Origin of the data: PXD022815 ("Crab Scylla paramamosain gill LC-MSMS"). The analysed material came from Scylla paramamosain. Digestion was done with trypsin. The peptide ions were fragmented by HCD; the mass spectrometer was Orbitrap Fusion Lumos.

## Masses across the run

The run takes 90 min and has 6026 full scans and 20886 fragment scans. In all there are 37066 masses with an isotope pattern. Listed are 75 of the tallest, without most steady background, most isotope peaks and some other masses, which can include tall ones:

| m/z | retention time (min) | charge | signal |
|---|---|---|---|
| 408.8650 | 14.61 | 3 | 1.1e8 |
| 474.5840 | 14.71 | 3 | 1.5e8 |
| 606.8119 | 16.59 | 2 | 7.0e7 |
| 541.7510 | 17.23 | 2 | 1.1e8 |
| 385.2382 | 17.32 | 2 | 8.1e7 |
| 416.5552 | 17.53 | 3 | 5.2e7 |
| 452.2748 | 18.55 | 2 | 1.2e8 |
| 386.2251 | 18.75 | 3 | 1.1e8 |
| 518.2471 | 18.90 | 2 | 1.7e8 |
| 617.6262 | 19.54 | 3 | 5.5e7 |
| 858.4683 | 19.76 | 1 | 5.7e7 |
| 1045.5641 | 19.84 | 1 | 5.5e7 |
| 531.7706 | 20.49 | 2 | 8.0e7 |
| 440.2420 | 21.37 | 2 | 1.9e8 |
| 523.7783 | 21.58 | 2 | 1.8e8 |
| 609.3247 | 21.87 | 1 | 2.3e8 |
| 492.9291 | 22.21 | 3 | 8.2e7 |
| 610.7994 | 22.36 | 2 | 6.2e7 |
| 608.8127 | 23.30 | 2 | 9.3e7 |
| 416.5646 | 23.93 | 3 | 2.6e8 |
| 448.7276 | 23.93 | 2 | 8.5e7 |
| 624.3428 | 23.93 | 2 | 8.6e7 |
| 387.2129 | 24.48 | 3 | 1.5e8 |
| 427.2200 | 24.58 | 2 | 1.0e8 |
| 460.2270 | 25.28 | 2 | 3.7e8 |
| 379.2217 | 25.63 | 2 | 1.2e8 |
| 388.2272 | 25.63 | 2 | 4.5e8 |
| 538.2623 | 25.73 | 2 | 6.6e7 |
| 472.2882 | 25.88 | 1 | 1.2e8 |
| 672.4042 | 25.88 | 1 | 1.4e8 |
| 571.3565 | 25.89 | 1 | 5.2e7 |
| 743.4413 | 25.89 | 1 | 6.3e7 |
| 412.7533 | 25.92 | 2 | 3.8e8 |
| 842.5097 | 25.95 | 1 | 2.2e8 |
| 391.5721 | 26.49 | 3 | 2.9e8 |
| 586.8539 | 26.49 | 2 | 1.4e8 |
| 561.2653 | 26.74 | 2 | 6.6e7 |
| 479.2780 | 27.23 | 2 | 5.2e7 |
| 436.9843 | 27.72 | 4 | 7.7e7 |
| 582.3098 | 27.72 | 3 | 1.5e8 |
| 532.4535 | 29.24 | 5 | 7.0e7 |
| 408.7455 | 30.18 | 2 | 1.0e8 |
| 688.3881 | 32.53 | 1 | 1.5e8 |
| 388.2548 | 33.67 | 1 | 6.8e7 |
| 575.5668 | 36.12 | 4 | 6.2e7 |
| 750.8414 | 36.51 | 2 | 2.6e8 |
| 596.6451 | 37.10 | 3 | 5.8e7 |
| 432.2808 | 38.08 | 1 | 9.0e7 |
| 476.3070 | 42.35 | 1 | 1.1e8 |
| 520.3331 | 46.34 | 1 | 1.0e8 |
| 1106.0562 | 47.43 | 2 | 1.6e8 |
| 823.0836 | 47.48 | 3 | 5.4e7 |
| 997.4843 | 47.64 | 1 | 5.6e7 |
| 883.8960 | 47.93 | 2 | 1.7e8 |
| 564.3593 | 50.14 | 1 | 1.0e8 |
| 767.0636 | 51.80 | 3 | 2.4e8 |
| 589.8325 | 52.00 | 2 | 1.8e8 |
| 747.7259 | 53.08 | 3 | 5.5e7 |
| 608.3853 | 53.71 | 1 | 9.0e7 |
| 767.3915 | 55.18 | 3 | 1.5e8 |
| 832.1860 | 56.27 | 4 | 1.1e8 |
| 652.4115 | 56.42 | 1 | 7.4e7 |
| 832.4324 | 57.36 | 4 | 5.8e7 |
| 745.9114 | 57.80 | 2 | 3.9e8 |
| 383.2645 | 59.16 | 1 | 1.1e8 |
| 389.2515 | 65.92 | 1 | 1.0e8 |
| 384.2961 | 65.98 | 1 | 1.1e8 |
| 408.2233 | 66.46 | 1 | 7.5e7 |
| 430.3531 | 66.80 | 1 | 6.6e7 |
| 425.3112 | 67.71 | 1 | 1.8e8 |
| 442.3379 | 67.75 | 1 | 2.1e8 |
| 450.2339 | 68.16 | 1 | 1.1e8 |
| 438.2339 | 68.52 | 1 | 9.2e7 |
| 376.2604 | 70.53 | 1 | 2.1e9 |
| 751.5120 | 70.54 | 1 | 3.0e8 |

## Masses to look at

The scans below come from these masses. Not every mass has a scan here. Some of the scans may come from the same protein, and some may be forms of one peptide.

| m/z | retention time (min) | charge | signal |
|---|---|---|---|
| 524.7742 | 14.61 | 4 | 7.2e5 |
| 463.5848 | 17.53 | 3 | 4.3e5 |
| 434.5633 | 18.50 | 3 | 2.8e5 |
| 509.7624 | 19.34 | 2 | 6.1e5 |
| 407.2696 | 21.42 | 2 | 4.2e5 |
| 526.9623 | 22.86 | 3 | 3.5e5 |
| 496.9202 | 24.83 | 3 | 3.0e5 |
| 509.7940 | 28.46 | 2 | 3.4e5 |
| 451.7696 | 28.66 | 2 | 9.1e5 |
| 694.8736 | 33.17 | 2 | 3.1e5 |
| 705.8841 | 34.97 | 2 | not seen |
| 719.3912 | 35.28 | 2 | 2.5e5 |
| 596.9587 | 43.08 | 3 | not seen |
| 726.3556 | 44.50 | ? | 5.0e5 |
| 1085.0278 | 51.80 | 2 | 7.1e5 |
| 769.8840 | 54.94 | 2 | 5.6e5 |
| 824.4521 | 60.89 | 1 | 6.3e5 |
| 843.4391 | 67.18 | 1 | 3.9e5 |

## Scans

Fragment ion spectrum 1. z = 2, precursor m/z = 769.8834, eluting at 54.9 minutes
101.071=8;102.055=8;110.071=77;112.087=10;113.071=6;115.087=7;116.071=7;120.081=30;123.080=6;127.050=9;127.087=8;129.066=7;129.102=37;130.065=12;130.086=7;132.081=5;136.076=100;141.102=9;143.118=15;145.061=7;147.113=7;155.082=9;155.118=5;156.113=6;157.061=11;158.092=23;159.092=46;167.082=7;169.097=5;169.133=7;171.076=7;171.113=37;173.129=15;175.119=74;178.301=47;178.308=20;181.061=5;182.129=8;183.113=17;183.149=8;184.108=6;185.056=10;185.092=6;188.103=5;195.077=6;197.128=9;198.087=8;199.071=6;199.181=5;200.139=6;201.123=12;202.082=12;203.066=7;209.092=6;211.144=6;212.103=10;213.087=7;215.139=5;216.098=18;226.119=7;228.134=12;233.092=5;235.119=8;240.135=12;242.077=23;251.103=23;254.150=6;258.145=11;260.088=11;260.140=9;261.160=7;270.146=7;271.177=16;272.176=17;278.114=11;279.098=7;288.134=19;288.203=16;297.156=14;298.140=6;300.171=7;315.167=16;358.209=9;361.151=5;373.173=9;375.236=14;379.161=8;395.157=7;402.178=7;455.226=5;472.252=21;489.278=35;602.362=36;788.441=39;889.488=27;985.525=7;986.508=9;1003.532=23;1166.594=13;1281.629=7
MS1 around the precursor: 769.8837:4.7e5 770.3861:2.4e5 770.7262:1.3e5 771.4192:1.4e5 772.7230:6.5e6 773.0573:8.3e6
Top hit: LGSDYNTWINSLR (99%)
Protein: protein-glutamine gamma-glutamyltransferase (O3P69_015979, A0AAW0T978)
Peaks accounted for:
112.087: R-17 immonium
127.050: int. GS-18
136.076: Y immonium
143.118: a2
145.061: int. GS
158.092: y1-17
159.092: W immonium
171.113: b2
173.129: int. SL-28
175.119: y1
183.113: int. SL-18
185.056: int. SD-18
188.103: int. NT-28
198.087: int. NT-18
200.139: int. IN-28
201.123: int. SL
202.082: int. NS
203.066: int. SD
216.098: int. NT
228.134: int. IN
240.135: b3-18
242.077: int. GSD-18
251.103: int. DY-28
258.145: b3
260.088: int. GSD
260.140: int. TW-28
271.177: y2-17
272.176: int. WI-28
278.114: int. YN
279.098: int. DY
288.134: int. TW
288.203: y2
297.156: int. INS-18
300.171: int. WI
315.167: int. INS
358.209: y3-17
361.151: int. YNT-18
373.173: b4
375.236: y3
379.161: int. YNT
402.178: int. NTW
472.252: y4-17
489.278: y4
602.362: y5
788.441: y6
889.488: y7
985.525: y8-18
986.508: y8-17
1003.532: y8
1166.594: y9
1281.629: y10

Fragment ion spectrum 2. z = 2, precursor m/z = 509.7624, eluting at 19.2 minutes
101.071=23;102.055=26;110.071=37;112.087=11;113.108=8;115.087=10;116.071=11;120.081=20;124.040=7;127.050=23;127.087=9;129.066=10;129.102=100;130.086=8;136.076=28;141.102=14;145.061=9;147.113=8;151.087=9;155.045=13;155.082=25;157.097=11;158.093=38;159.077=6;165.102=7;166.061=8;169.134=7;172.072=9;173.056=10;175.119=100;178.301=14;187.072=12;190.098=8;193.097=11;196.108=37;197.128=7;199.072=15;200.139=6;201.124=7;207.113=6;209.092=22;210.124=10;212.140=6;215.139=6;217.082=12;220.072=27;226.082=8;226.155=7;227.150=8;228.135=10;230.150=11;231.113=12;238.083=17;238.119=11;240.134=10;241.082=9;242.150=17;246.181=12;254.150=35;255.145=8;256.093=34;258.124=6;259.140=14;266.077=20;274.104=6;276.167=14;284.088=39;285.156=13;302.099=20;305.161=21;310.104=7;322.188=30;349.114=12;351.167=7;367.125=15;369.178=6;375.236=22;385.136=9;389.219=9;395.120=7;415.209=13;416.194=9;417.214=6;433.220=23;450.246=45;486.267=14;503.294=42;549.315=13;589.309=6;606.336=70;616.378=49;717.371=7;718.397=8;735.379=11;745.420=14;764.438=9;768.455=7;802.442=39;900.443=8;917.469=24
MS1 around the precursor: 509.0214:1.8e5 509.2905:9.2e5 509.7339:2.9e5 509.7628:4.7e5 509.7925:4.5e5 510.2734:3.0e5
Top hit: TDGELQVTR (99%)
Protein: Electron transfer flavoprotein subunit beta (O3P69_018181, A0AAW0TIW9)
Peaks accounted for:
101.071: Q immonium
102.055: E immonium
112.087: R-17 immonium
158.093: y1-17
175.119: y1
199.072: b2-18
217.082: b2
256.093: b3-18
259.140: y2-17
274.104: b3
276.167: y2
284.088: int. DGE-18
302.099: int. DGE
375.236: y3
385.136: b4-18
486.267: y4-17
503.294: y4
616.378: y5
745.420: y6
802.442: y7
900.443: y8-17
917.469: y8

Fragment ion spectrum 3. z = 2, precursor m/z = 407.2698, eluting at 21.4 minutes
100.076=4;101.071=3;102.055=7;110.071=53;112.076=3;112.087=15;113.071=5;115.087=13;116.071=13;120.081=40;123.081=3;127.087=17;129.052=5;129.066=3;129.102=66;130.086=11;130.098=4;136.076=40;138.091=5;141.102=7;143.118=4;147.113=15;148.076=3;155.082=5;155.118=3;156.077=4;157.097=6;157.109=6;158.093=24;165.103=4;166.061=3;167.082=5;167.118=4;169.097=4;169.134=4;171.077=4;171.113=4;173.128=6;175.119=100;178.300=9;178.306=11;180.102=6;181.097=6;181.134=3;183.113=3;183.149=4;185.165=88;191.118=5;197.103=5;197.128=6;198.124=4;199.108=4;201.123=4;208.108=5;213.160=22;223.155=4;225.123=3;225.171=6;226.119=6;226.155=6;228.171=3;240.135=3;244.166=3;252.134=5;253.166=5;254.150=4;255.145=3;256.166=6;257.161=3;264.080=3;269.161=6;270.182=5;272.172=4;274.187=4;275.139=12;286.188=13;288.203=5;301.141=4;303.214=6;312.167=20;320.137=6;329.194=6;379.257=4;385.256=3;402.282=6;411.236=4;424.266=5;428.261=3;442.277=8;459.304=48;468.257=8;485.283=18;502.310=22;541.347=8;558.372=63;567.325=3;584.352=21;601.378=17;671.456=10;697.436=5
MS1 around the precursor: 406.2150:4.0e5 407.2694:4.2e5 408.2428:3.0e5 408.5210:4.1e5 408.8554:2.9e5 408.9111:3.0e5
Top hit: unidentified

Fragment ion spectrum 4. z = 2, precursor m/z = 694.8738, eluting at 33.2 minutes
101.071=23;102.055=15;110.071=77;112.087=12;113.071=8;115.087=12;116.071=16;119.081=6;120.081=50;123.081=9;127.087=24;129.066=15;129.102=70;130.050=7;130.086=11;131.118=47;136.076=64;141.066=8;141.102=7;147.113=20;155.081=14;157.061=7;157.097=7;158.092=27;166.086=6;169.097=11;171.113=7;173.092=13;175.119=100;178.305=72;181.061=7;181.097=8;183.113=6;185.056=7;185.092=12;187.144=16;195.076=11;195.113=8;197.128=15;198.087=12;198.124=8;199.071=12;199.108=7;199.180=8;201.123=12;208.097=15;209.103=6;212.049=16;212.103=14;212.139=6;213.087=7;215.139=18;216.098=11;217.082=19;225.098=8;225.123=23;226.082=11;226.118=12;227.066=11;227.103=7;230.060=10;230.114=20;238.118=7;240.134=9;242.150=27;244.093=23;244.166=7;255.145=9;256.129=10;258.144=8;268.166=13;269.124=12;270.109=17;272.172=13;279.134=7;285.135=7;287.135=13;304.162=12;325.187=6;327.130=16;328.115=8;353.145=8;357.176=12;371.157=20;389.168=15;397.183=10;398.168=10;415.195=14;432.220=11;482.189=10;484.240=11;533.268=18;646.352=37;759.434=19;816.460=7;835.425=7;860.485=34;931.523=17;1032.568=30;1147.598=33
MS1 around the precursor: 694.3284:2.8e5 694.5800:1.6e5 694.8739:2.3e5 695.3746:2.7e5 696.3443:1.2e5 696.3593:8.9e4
Top hit: LQDTATILTQER (99%)
Protein: Pre-mRNA-processing factor 19 (O3P69_018609, A0AAW0T327)
Peaks accounted for:
101.071: Q immonium
102.055: E immonium
112.087: R-17 immonium
158.092: y1-17
175.119: y1
225.123: b2-17
242.150: b2
287.135: y2-17
304.162: y2
357.176: b3
389.168: int. DTAT
415.195: y3-17
432.220: y3
533.268: y4
646.352: y5
759.434: y6
860.485: y7
931.523: y8
1032.568: y9
1147.598: y10

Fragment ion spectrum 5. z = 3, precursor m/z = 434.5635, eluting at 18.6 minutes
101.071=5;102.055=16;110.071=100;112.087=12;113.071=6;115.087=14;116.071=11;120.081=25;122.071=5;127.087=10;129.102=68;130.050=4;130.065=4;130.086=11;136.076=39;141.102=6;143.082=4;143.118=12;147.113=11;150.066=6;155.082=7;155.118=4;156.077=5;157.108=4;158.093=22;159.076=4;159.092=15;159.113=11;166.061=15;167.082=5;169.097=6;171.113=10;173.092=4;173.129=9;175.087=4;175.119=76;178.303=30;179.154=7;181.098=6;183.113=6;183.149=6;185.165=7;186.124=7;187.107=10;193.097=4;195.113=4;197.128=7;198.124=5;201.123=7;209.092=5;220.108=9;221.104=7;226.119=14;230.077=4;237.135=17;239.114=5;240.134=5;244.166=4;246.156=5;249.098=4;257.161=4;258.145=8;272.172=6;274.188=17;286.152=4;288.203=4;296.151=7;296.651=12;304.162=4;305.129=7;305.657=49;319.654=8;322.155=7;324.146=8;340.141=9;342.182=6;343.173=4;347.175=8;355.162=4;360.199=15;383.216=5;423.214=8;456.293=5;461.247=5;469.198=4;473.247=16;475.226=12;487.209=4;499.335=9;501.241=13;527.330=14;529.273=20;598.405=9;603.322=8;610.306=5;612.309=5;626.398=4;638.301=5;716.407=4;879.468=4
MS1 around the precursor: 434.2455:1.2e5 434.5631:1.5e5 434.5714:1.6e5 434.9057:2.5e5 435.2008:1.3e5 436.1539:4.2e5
Top hit: VHWYIKDNAR (99%)
Protein: protein-glutamine gamma-glutamyltransferase (O3P69_015979, A0AAW0T978)
Peaks accounted for:
110.071: H immonium
112.087: R-17 immonium
136.076: Y immonium
157.108: y1-18
158.093: y1-17
159.092: W immonium
175.119: y1
237.135: b2
246.156: y2
343.173: y3-17
360.199: y3
423.214: b3
475.226: y4
487.209: int. HWY
603.322: y5
716.407: y6
879.468: y7

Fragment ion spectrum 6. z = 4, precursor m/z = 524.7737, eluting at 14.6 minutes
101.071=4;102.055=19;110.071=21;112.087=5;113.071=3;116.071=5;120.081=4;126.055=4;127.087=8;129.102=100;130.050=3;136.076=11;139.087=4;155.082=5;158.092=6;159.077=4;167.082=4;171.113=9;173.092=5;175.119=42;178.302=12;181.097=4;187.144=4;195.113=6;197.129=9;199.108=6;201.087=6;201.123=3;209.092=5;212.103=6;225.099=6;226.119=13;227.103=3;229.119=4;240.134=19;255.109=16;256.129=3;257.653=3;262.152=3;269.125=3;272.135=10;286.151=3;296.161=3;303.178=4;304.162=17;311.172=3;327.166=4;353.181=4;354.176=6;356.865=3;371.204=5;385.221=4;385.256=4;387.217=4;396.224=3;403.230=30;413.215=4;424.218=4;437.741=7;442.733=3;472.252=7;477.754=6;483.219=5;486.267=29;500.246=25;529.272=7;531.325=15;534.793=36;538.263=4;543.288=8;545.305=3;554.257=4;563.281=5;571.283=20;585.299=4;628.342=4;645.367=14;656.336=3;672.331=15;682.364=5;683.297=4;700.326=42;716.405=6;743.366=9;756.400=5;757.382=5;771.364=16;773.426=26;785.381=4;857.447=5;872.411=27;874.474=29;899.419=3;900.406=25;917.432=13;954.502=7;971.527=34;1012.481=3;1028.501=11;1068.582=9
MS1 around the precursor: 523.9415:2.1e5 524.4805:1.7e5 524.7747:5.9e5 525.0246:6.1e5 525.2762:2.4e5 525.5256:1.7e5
Top hit: DRVEAEAEKPPTGANKVER (99%)
Protein: protein-glutamine gamma-glutamyltransferase (O3P69_015979, A0AAW0T978)
Peaks accounted for:
102.055: E immonium
112.087: R-17 immonium
158.092: y1-17
159.077: int. TG
171.113: int. PT-28
173.092: int. EA-28
175.119: y1
181.097: int. PT-18
195.113: int. PP
199.108: int. PT
201.087: int. EA
201.123: int. VE-28
229.119: int. VE
255.109: b2-17
256.129: int. PTG
257.653: y4-17^2
272.135: b2
286.151: y2-18
296.161: int. PPT
304.162: y2
327.166: int. PTGA
353.181: int. PPTG
354.176: b3-17
356.865: y10^3
371.204: b3
385.221: y3-18
387.217: y7^2
403.230: y3
424.218: int. PPTGA
437.741: y8^2
472.252: a4
477.754: y9-17^2
483.219: b4-17
486.267: y9^2
500.246: b4
531.325: y4
534.793: y10^2
538.263: int. PPTGAN
543.288: a5
554.257: b5-17
563.281: b10^2
571.283: b5
628.342: y5-17
645.367: y5
672.331: a6
683.297: b6-17
700.326: b6
716.405: y6
743.366: a7
756.400: y7-17
771.364: b7
773.426: y7
857.447: y8-17
872.411: a8
874.474: y8
900.406: b8
954.502: y9-17
971.527: y9
1028.501: b9
1068.582: y10

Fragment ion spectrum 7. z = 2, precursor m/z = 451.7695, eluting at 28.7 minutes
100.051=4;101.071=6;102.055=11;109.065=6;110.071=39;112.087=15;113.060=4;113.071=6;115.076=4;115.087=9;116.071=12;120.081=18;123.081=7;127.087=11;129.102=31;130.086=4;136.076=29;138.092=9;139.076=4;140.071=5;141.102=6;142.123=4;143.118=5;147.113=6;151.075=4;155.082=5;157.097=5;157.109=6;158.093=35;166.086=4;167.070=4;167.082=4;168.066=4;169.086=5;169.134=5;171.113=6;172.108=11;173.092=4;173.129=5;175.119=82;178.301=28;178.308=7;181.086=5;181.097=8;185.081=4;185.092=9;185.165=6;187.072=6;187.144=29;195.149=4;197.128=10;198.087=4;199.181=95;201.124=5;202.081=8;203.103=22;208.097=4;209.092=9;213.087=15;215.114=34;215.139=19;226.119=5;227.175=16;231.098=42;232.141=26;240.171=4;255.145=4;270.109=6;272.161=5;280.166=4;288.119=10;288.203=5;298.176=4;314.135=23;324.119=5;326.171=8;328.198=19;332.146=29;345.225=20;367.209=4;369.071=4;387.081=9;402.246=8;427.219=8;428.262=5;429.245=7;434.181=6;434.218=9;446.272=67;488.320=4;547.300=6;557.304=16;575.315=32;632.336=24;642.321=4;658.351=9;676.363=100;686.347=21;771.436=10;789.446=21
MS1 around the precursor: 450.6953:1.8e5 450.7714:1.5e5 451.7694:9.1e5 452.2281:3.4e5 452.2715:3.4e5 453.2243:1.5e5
Top hit: LLTETLGR (99%)
Protein: Cleavage and polyadenylation specificity factor subunit 5 (O3P69_003389, A0AAW0UGI0)
Peaks accounted for:
102.055: E immonium
112.087: R-17 immonium
143.118: int. LG-28
157.109: y1-18
158.093: y1-17
171.113: int. LG
175.119: y1
187.144: int. LT-28
197.128: int. LT-18
199.181: a2
203.103: int. TE-28
213.087: int. TE-18
215.114: y2-17
215.139: int. LT
227.175: b2
231.098: int. TE
232.141: y2
272.161: int. TLG
314.135: int. TET-18
328.198: y3-17
332.146: int. TET
345.225: y3
428.262: y4-18
429.245: y4-17
446.272: y4
557.304: y5-18
575.315: y5
658.351: y6-18
676.363: y6
771.436: y7-18
789.446: y7

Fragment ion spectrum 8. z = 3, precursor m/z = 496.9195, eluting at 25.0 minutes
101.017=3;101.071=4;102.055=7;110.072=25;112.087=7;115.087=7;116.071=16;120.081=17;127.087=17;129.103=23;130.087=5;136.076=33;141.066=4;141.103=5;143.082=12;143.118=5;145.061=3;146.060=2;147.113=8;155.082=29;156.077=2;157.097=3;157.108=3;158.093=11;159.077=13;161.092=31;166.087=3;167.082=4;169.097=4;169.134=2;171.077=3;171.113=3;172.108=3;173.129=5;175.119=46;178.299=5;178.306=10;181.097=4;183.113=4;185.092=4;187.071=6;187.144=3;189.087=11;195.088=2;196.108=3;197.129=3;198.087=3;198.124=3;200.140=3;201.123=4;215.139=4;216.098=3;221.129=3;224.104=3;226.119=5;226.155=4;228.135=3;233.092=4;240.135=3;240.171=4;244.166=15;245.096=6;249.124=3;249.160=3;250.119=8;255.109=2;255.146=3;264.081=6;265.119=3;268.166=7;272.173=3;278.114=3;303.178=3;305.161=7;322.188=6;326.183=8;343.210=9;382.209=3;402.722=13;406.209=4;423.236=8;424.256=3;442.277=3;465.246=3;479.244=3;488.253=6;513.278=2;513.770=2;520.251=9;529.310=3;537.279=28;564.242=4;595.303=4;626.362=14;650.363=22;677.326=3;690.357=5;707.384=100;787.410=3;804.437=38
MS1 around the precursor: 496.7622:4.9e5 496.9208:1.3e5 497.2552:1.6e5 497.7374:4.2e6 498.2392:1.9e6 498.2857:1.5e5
Top hit: DALYERDPSVPAR (99%)
Protein: Cleavage and polyadenylation specificity factor subunit 5 (O3P69_003389, A0AAW0UGI0)
Peaks accounted for:
102.055: E immonium
112.087: R-17 immonium
136.076: Y immonium
157.108: y1-18
158.093: y1-17
159.077: a2
172.108: y3^2
175.119: y1
187.071: b2
326.183: y3-17
343.210: y3
442.277: y4
513.770: y9^2
529.310: y5
595.303: y10^2
626.362: y6

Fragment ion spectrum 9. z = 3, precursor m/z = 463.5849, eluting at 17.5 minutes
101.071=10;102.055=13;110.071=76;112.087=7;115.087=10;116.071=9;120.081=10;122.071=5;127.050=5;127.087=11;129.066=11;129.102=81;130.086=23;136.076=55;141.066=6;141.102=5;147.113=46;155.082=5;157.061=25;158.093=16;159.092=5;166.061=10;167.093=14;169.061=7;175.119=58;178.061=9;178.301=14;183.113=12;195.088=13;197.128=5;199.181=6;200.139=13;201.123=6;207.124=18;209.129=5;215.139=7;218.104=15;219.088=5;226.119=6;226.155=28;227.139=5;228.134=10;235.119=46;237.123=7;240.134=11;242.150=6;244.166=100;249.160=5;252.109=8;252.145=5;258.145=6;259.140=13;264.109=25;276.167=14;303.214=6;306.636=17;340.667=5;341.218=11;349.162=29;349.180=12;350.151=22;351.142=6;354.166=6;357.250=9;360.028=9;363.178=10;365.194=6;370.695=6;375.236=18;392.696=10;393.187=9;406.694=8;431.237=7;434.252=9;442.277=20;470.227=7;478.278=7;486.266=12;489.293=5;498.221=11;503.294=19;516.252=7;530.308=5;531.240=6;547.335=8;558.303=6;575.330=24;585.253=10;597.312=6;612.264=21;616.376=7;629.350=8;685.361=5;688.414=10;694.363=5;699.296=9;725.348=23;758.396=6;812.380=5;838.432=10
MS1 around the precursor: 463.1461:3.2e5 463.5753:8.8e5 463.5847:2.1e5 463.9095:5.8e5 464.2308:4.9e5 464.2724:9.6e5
Against scan 2, this peptide measures about 370.22 Da heavier. Recurring here: that scan's y1, y2, y3, y4 and y5.
Top hit: IEKTDGELQVTR (90%)
Protein: Electron transfer flavoprotein subunit beta (O3P69_018181, A0AAW0TIW9)
Peaks accounted for:
101.071: Q immonium
102.055: E immonium
112.087: R-17 immonium
158.093: y1-17
175.119: y1
215.139: a2
259.140: y2-17
276.167: y2
375.236: y3
486.266: y4-17
503.294: y4
616.376: y5

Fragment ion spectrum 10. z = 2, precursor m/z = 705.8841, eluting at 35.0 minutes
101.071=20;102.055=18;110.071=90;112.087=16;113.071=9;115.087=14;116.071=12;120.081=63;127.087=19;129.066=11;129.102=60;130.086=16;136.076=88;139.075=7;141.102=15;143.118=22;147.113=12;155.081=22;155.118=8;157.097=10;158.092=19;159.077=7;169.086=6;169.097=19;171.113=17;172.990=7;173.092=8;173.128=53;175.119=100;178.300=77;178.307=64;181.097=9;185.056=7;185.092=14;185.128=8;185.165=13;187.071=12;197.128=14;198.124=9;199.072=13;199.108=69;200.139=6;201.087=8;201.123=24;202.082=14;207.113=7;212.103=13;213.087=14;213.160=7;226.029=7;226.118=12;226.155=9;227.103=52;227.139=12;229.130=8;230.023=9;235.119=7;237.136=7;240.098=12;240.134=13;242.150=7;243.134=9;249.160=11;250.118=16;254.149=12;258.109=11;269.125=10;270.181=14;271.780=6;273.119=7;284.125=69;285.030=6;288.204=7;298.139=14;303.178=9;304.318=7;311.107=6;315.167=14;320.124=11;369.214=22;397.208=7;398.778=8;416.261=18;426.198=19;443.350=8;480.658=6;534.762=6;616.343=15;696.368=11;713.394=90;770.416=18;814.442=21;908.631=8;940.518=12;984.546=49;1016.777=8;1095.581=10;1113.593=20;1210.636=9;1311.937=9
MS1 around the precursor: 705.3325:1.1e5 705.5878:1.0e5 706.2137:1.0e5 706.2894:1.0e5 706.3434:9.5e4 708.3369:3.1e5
Top hit: TVPEGLTPAEQIR (99%)
Protein: Pre-mRNA-processing factor 19 (O3P69_018609, A0AAW0T327)
Peaks accounted for:
101.071: Q immonium
102.055: E immonium
112.087: R-17 immonium
158.092: y1-17
173.128: a2
175.119: y1
201.123: b2
270.181: a3
284.125: int. PEG
288.204: y2
298.139: int. PAE
369.214: int. GLTP
397.208: int. PEGL
416.261: y3
426.198: int. PAEQ
616.343: y5
696.368: y6-17
713.394: y6
814.442: y7
984.546: y9
1095.581: y10-18
1113.593: y10
1210.636: y11

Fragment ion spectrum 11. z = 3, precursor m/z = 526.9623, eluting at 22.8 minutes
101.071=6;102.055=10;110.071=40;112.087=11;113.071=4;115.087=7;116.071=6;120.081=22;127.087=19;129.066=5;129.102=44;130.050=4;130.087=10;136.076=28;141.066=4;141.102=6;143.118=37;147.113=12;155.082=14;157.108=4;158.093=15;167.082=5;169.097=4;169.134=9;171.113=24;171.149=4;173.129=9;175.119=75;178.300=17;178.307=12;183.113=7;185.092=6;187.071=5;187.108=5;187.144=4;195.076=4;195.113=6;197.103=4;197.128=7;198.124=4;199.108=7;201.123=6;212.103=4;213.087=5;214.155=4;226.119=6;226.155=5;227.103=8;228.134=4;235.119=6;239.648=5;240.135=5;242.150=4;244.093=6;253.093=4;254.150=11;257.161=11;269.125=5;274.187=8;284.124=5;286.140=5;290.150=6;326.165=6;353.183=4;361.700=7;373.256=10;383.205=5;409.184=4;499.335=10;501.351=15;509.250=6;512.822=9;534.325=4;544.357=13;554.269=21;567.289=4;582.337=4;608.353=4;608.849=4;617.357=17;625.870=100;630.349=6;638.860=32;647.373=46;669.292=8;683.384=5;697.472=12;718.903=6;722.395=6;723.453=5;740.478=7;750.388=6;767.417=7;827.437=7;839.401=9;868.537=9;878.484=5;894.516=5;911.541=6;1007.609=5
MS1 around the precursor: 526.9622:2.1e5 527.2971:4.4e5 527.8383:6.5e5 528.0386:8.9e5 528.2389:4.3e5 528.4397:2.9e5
Top hit: VADPERGNPVK(+43.01)VVR (85%)
Protein: protein-glutamine gamma-glutamyltransferase (O3P69_015979, A0AAW0T978)
Peaks accounted for:
102.055: E immonium
112.087: R-17 immonium
143.118: a2
157.108: y1-18
158.093: y1-17
171.113: b2
175.119: y1
257.161: y2-17
269.125: int. GNP
274.187: y2
284.124: int. ADP
286.140: b3
373.256: y3
383.205: int. PER
534.325: y9^2
544.357: y4
554.269: int. PERGN
638.860: y11-17^2
647.373: y11^2
723.453: y6-17
740.478: y6
839.401: b8
894.516: y8-17
911.541: y8

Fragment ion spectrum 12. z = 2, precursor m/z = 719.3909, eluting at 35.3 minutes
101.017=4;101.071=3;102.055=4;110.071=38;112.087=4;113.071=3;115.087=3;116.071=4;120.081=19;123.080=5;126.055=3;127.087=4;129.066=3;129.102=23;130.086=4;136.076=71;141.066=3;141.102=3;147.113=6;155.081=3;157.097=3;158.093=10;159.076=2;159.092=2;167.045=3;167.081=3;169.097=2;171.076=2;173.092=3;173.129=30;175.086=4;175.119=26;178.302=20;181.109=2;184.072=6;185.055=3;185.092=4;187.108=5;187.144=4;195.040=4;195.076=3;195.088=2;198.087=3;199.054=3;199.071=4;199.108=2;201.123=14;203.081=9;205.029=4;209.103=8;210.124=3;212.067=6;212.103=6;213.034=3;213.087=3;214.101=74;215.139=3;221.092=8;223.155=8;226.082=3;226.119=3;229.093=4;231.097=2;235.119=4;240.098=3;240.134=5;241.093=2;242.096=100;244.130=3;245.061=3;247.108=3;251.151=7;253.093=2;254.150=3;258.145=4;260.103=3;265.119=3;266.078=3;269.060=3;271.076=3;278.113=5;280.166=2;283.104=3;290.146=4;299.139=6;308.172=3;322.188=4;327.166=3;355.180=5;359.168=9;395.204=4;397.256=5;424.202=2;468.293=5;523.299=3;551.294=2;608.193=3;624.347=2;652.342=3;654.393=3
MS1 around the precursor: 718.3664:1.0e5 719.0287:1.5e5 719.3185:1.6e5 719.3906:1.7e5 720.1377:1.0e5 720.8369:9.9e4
Top hit: SLYYTGVSVAHIK (90%)
Protein: protein-glutamine gamma-glutamyltransferase (O3P69_015979, A0AAW0T978)
Peaks accounted for:
110.071: H immonium
129.102: y1-18
130.086: y1-17
136.076: Y immonium
147.113: y1
173.129: a2
201.123: b2
226.119: int. GVS-18
240.134: int. TGV-18
244.130: int. GVS
258.145: int. TGV
308.172: int. VAH
322.188: int. AHI
395.204: int. SVAH
397.256: y3
468.293: y4
654.393: y6

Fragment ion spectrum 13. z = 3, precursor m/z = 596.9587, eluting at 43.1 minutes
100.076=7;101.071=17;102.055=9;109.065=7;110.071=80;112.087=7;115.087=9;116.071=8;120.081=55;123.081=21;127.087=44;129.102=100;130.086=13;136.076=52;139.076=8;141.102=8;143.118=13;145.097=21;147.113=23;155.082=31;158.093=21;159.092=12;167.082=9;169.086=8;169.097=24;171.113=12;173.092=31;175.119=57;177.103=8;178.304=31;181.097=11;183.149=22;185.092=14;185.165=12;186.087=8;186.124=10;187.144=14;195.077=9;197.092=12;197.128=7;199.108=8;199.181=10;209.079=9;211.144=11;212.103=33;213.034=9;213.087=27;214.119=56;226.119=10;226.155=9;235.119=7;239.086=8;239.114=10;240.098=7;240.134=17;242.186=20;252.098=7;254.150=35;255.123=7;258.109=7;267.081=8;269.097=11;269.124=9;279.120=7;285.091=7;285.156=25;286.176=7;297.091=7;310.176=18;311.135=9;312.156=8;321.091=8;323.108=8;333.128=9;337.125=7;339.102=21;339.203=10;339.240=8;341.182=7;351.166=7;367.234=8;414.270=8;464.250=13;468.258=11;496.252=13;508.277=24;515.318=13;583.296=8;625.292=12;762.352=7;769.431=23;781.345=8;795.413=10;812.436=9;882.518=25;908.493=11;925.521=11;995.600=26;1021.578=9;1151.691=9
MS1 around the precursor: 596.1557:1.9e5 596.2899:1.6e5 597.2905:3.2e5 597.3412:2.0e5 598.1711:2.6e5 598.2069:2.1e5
Top hit: unassigned

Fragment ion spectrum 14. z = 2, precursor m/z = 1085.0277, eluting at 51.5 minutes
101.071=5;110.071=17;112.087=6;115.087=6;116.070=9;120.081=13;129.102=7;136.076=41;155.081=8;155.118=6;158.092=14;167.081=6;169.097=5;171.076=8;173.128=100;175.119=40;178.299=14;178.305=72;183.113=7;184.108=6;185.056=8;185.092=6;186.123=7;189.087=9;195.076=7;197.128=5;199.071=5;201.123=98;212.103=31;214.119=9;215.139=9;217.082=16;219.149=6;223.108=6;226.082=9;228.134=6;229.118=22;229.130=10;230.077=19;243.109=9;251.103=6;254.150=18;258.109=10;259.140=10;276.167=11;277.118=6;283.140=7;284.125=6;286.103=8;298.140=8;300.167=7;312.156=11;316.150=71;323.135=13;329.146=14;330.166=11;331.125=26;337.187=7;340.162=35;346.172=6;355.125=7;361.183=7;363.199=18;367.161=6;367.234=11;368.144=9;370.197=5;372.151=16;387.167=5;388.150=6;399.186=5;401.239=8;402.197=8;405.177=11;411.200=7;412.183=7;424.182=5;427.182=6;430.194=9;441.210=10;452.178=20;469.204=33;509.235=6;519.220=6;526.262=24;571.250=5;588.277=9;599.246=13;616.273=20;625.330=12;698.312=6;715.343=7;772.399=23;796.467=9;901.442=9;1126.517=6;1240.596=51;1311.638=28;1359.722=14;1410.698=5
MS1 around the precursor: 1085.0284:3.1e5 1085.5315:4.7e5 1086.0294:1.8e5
Top hit: SIDITDNVAPNQEFVYSTR (99%)
Protein: protein-glutamine gamma-glutamyltransferase (O3P69_015979, A0AAW0T978)
Peaks accounted for:
101.071: Q immonium
112.087: R-17 immonium
120.081: F immonium
136.076: Y immonium
158.092: y1-17
169.097: int. AP
171.076: int. ST-18
173.128: a2
175.119: y1
183.113: b2-18
184.108: int. PN-28
186.123: int. NV-28
189.087: int. ST
197.128: int. IT-18
199.071: int. TD-18
201.123: b2
212.103: int. PN
214.119: int. NV
215.139: int. IT
217.082: int. TD
223.108: int. YS-28
229.118: int. ID
230.077: int. DN
243.109: int. NQ
251.103: int. YS
258.109: int. QE
259.140: y2-17
276.167: y2
277.118: int. EF
283.140: int. APN
298.140: b3-18
312.156: int. DIT-18
316.150: b3
329.146: int. DNV
330.166: int. DIT
331.125: int. TDN
340.162: int. PNQ
346.172: y3-17
363.199: y3
372.151: int. NQE
387.167: int. QEF-18
405.177: int. QEF
411.200: int. APNQ
430.194: int. TDNV
469.204: int. PNQE
509.235: y4-17
519.220: int. NQEF
526.262: y4
616.273: int. PNQEF
625.330: y5
715.343: int. PNQEFV
772.399: y6
901.442: y7
1126.517: y9-17
1240.596: y10
1311.638: y11
1410.698: y12

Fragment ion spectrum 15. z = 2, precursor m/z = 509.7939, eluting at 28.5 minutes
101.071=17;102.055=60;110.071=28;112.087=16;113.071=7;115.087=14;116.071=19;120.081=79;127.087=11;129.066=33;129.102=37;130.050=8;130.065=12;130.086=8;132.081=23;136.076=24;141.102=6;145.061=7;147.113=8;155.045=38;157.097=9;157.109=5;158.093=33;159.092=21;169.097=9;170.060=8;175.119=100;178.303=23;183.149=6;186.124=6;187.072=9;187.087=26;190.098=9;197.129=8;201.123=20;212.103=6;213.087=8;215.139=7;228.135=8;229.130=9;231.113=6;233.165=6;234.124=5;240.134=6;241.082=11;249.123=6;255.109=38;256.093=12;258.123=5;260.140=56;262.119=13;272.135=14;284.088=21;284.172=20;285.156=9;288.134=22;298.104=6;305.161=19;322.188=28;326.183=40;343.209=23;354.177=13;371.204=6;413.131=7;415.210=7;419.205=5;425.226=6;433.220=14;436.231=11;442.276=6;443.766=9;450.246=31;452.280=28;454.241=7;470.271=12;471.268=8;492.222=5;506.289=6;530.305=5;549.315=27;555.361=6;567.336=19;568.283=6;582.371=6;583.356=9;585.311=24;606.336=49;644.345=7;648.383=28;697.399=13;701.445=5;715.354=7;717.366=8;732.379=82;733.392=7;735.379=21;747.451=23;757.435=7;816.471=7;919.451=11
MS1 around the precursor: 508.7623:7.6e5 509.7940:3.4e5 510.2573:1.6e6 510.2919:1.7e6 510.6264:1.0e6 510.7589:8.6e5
Top hit: DRVVLNFR (99%)
Protein: protein-glutamine gamma-glutamyltransferase (O3P69_015979, A0AAW0T978)
Peaks accounted for:
112.087: R-17 immonium
120.081: F immonium
157.109: y1-18
158.093: y1-17
175.119: y1
255.109: b2-17
272.135: b2
305.161: y2-17
322.188: y2
343.209: a3
354.177: b3-17
371.204: b3
419.205: y3-17
436.231: y3
442.276: a4
443.766: y7-17^2
452.280: y7^2
470.271: b4
549.315: y4
555.361: a5
583.356: b5
648.383: y5
697.399: b6
747.451: y6

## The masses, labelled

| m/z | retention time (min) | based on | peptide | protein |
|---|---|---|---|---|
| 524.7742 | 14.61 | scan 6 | DRVEAEAEKPPTGANKVER | protein-glutamine gamma-glutamyltransferase (A0AAW0T978) |
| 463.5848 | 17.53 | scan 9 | IEKTDGELQVTR | Electron transfer flavoprotein subunit beta (A0AAW0TIW9) |
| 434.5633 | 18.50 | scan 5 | VHWYIKDNAR | protein-glutamine gamma-glutamyltransferase (A0AAW0T978) |
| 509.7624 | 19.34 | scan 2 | TDGELQVTR | Electron transfer flavoprotein subunit beta (A0AAW0TIW9) |
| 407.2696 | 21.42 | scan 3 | not assigned | - |
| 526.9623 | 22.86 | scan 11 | VADPERGNPVK(+43.01)VVR | protein-glutamine gamma-glutamyltransferase (A0AAW0T978) |
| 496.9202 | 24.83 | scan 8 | DALYERDPSVPAR | Cleavage and polyadenylation specificity factor subunit 5 (A0AAW0UGI0) |
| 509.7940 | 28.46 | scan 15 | DRVVLNFR | protein-glutamine gamma-glutamyltransferase (A0AAW0T978) |
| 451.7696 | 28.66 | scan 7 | LLTETLGR | Cleavage and polyadenylation specificity factor subunit 5 (A0AAW0UGI0) |
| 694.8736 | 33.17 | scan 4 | LQDTATILTQER | Pre-mRNA-processing factor 19 (A0AAW0T327) |
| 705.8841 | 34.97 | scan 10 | TVPEGLTPAEQIR | Pre-mRNA-processing factor 19 (A0AAW0T327) |
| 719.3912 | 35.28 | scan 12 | SLYYTGVSVAHIK | protein-glutamine gamma-glutamyltransferase (A0AAW0T978) |
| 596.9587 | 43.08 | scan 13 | not assigned | - |
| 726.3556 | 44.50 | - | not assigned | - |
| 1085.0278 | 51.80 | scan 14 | SIDITDNVAPNQEFVYSTR | protein-glutamine gamma-glutamyltransferase (A0AAW0T978) |
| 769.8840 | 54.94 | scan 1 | LGSDYNTWINSLR | protein-glutamine gamma-glutamyltransferase (A0AAW0T978) |
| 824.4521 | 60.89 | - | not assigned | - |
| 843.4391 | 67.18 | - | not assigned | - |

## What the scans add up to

- Scans 1, 5, 6, 11, 12, 14 and 15: 7 peptides of protein-glutamine gamma-glutamyltransferase (O3P69_015979, A0AAW0T978). These scans cover residues 6-18, 29-57, 98-105, 254-267, 578-590 and 698-716 of its 751 residues.
- Scans 2 and 9: 2 peptides of Electron transfer flavoprotein subunit beta (O3P69_018181, A0AAW0TIW9). These scans cover residues 152-163 of its 254 residues.
- Scans 4 and 10: 2 peptides of Pre-mRNA-processing factor 19 (O3P69_018609, A0AAW0T327). These scans cover residues 177-188 and 194-206 of its 505 residues.
- Scans 7 and 8: 2 peptides of Cleavage and polyadenylation specificity factor subunit 5 (O3P69_003389, A0AAW0UGI0). These scans cover residues 66-78 and 139-146 of its 242 residues.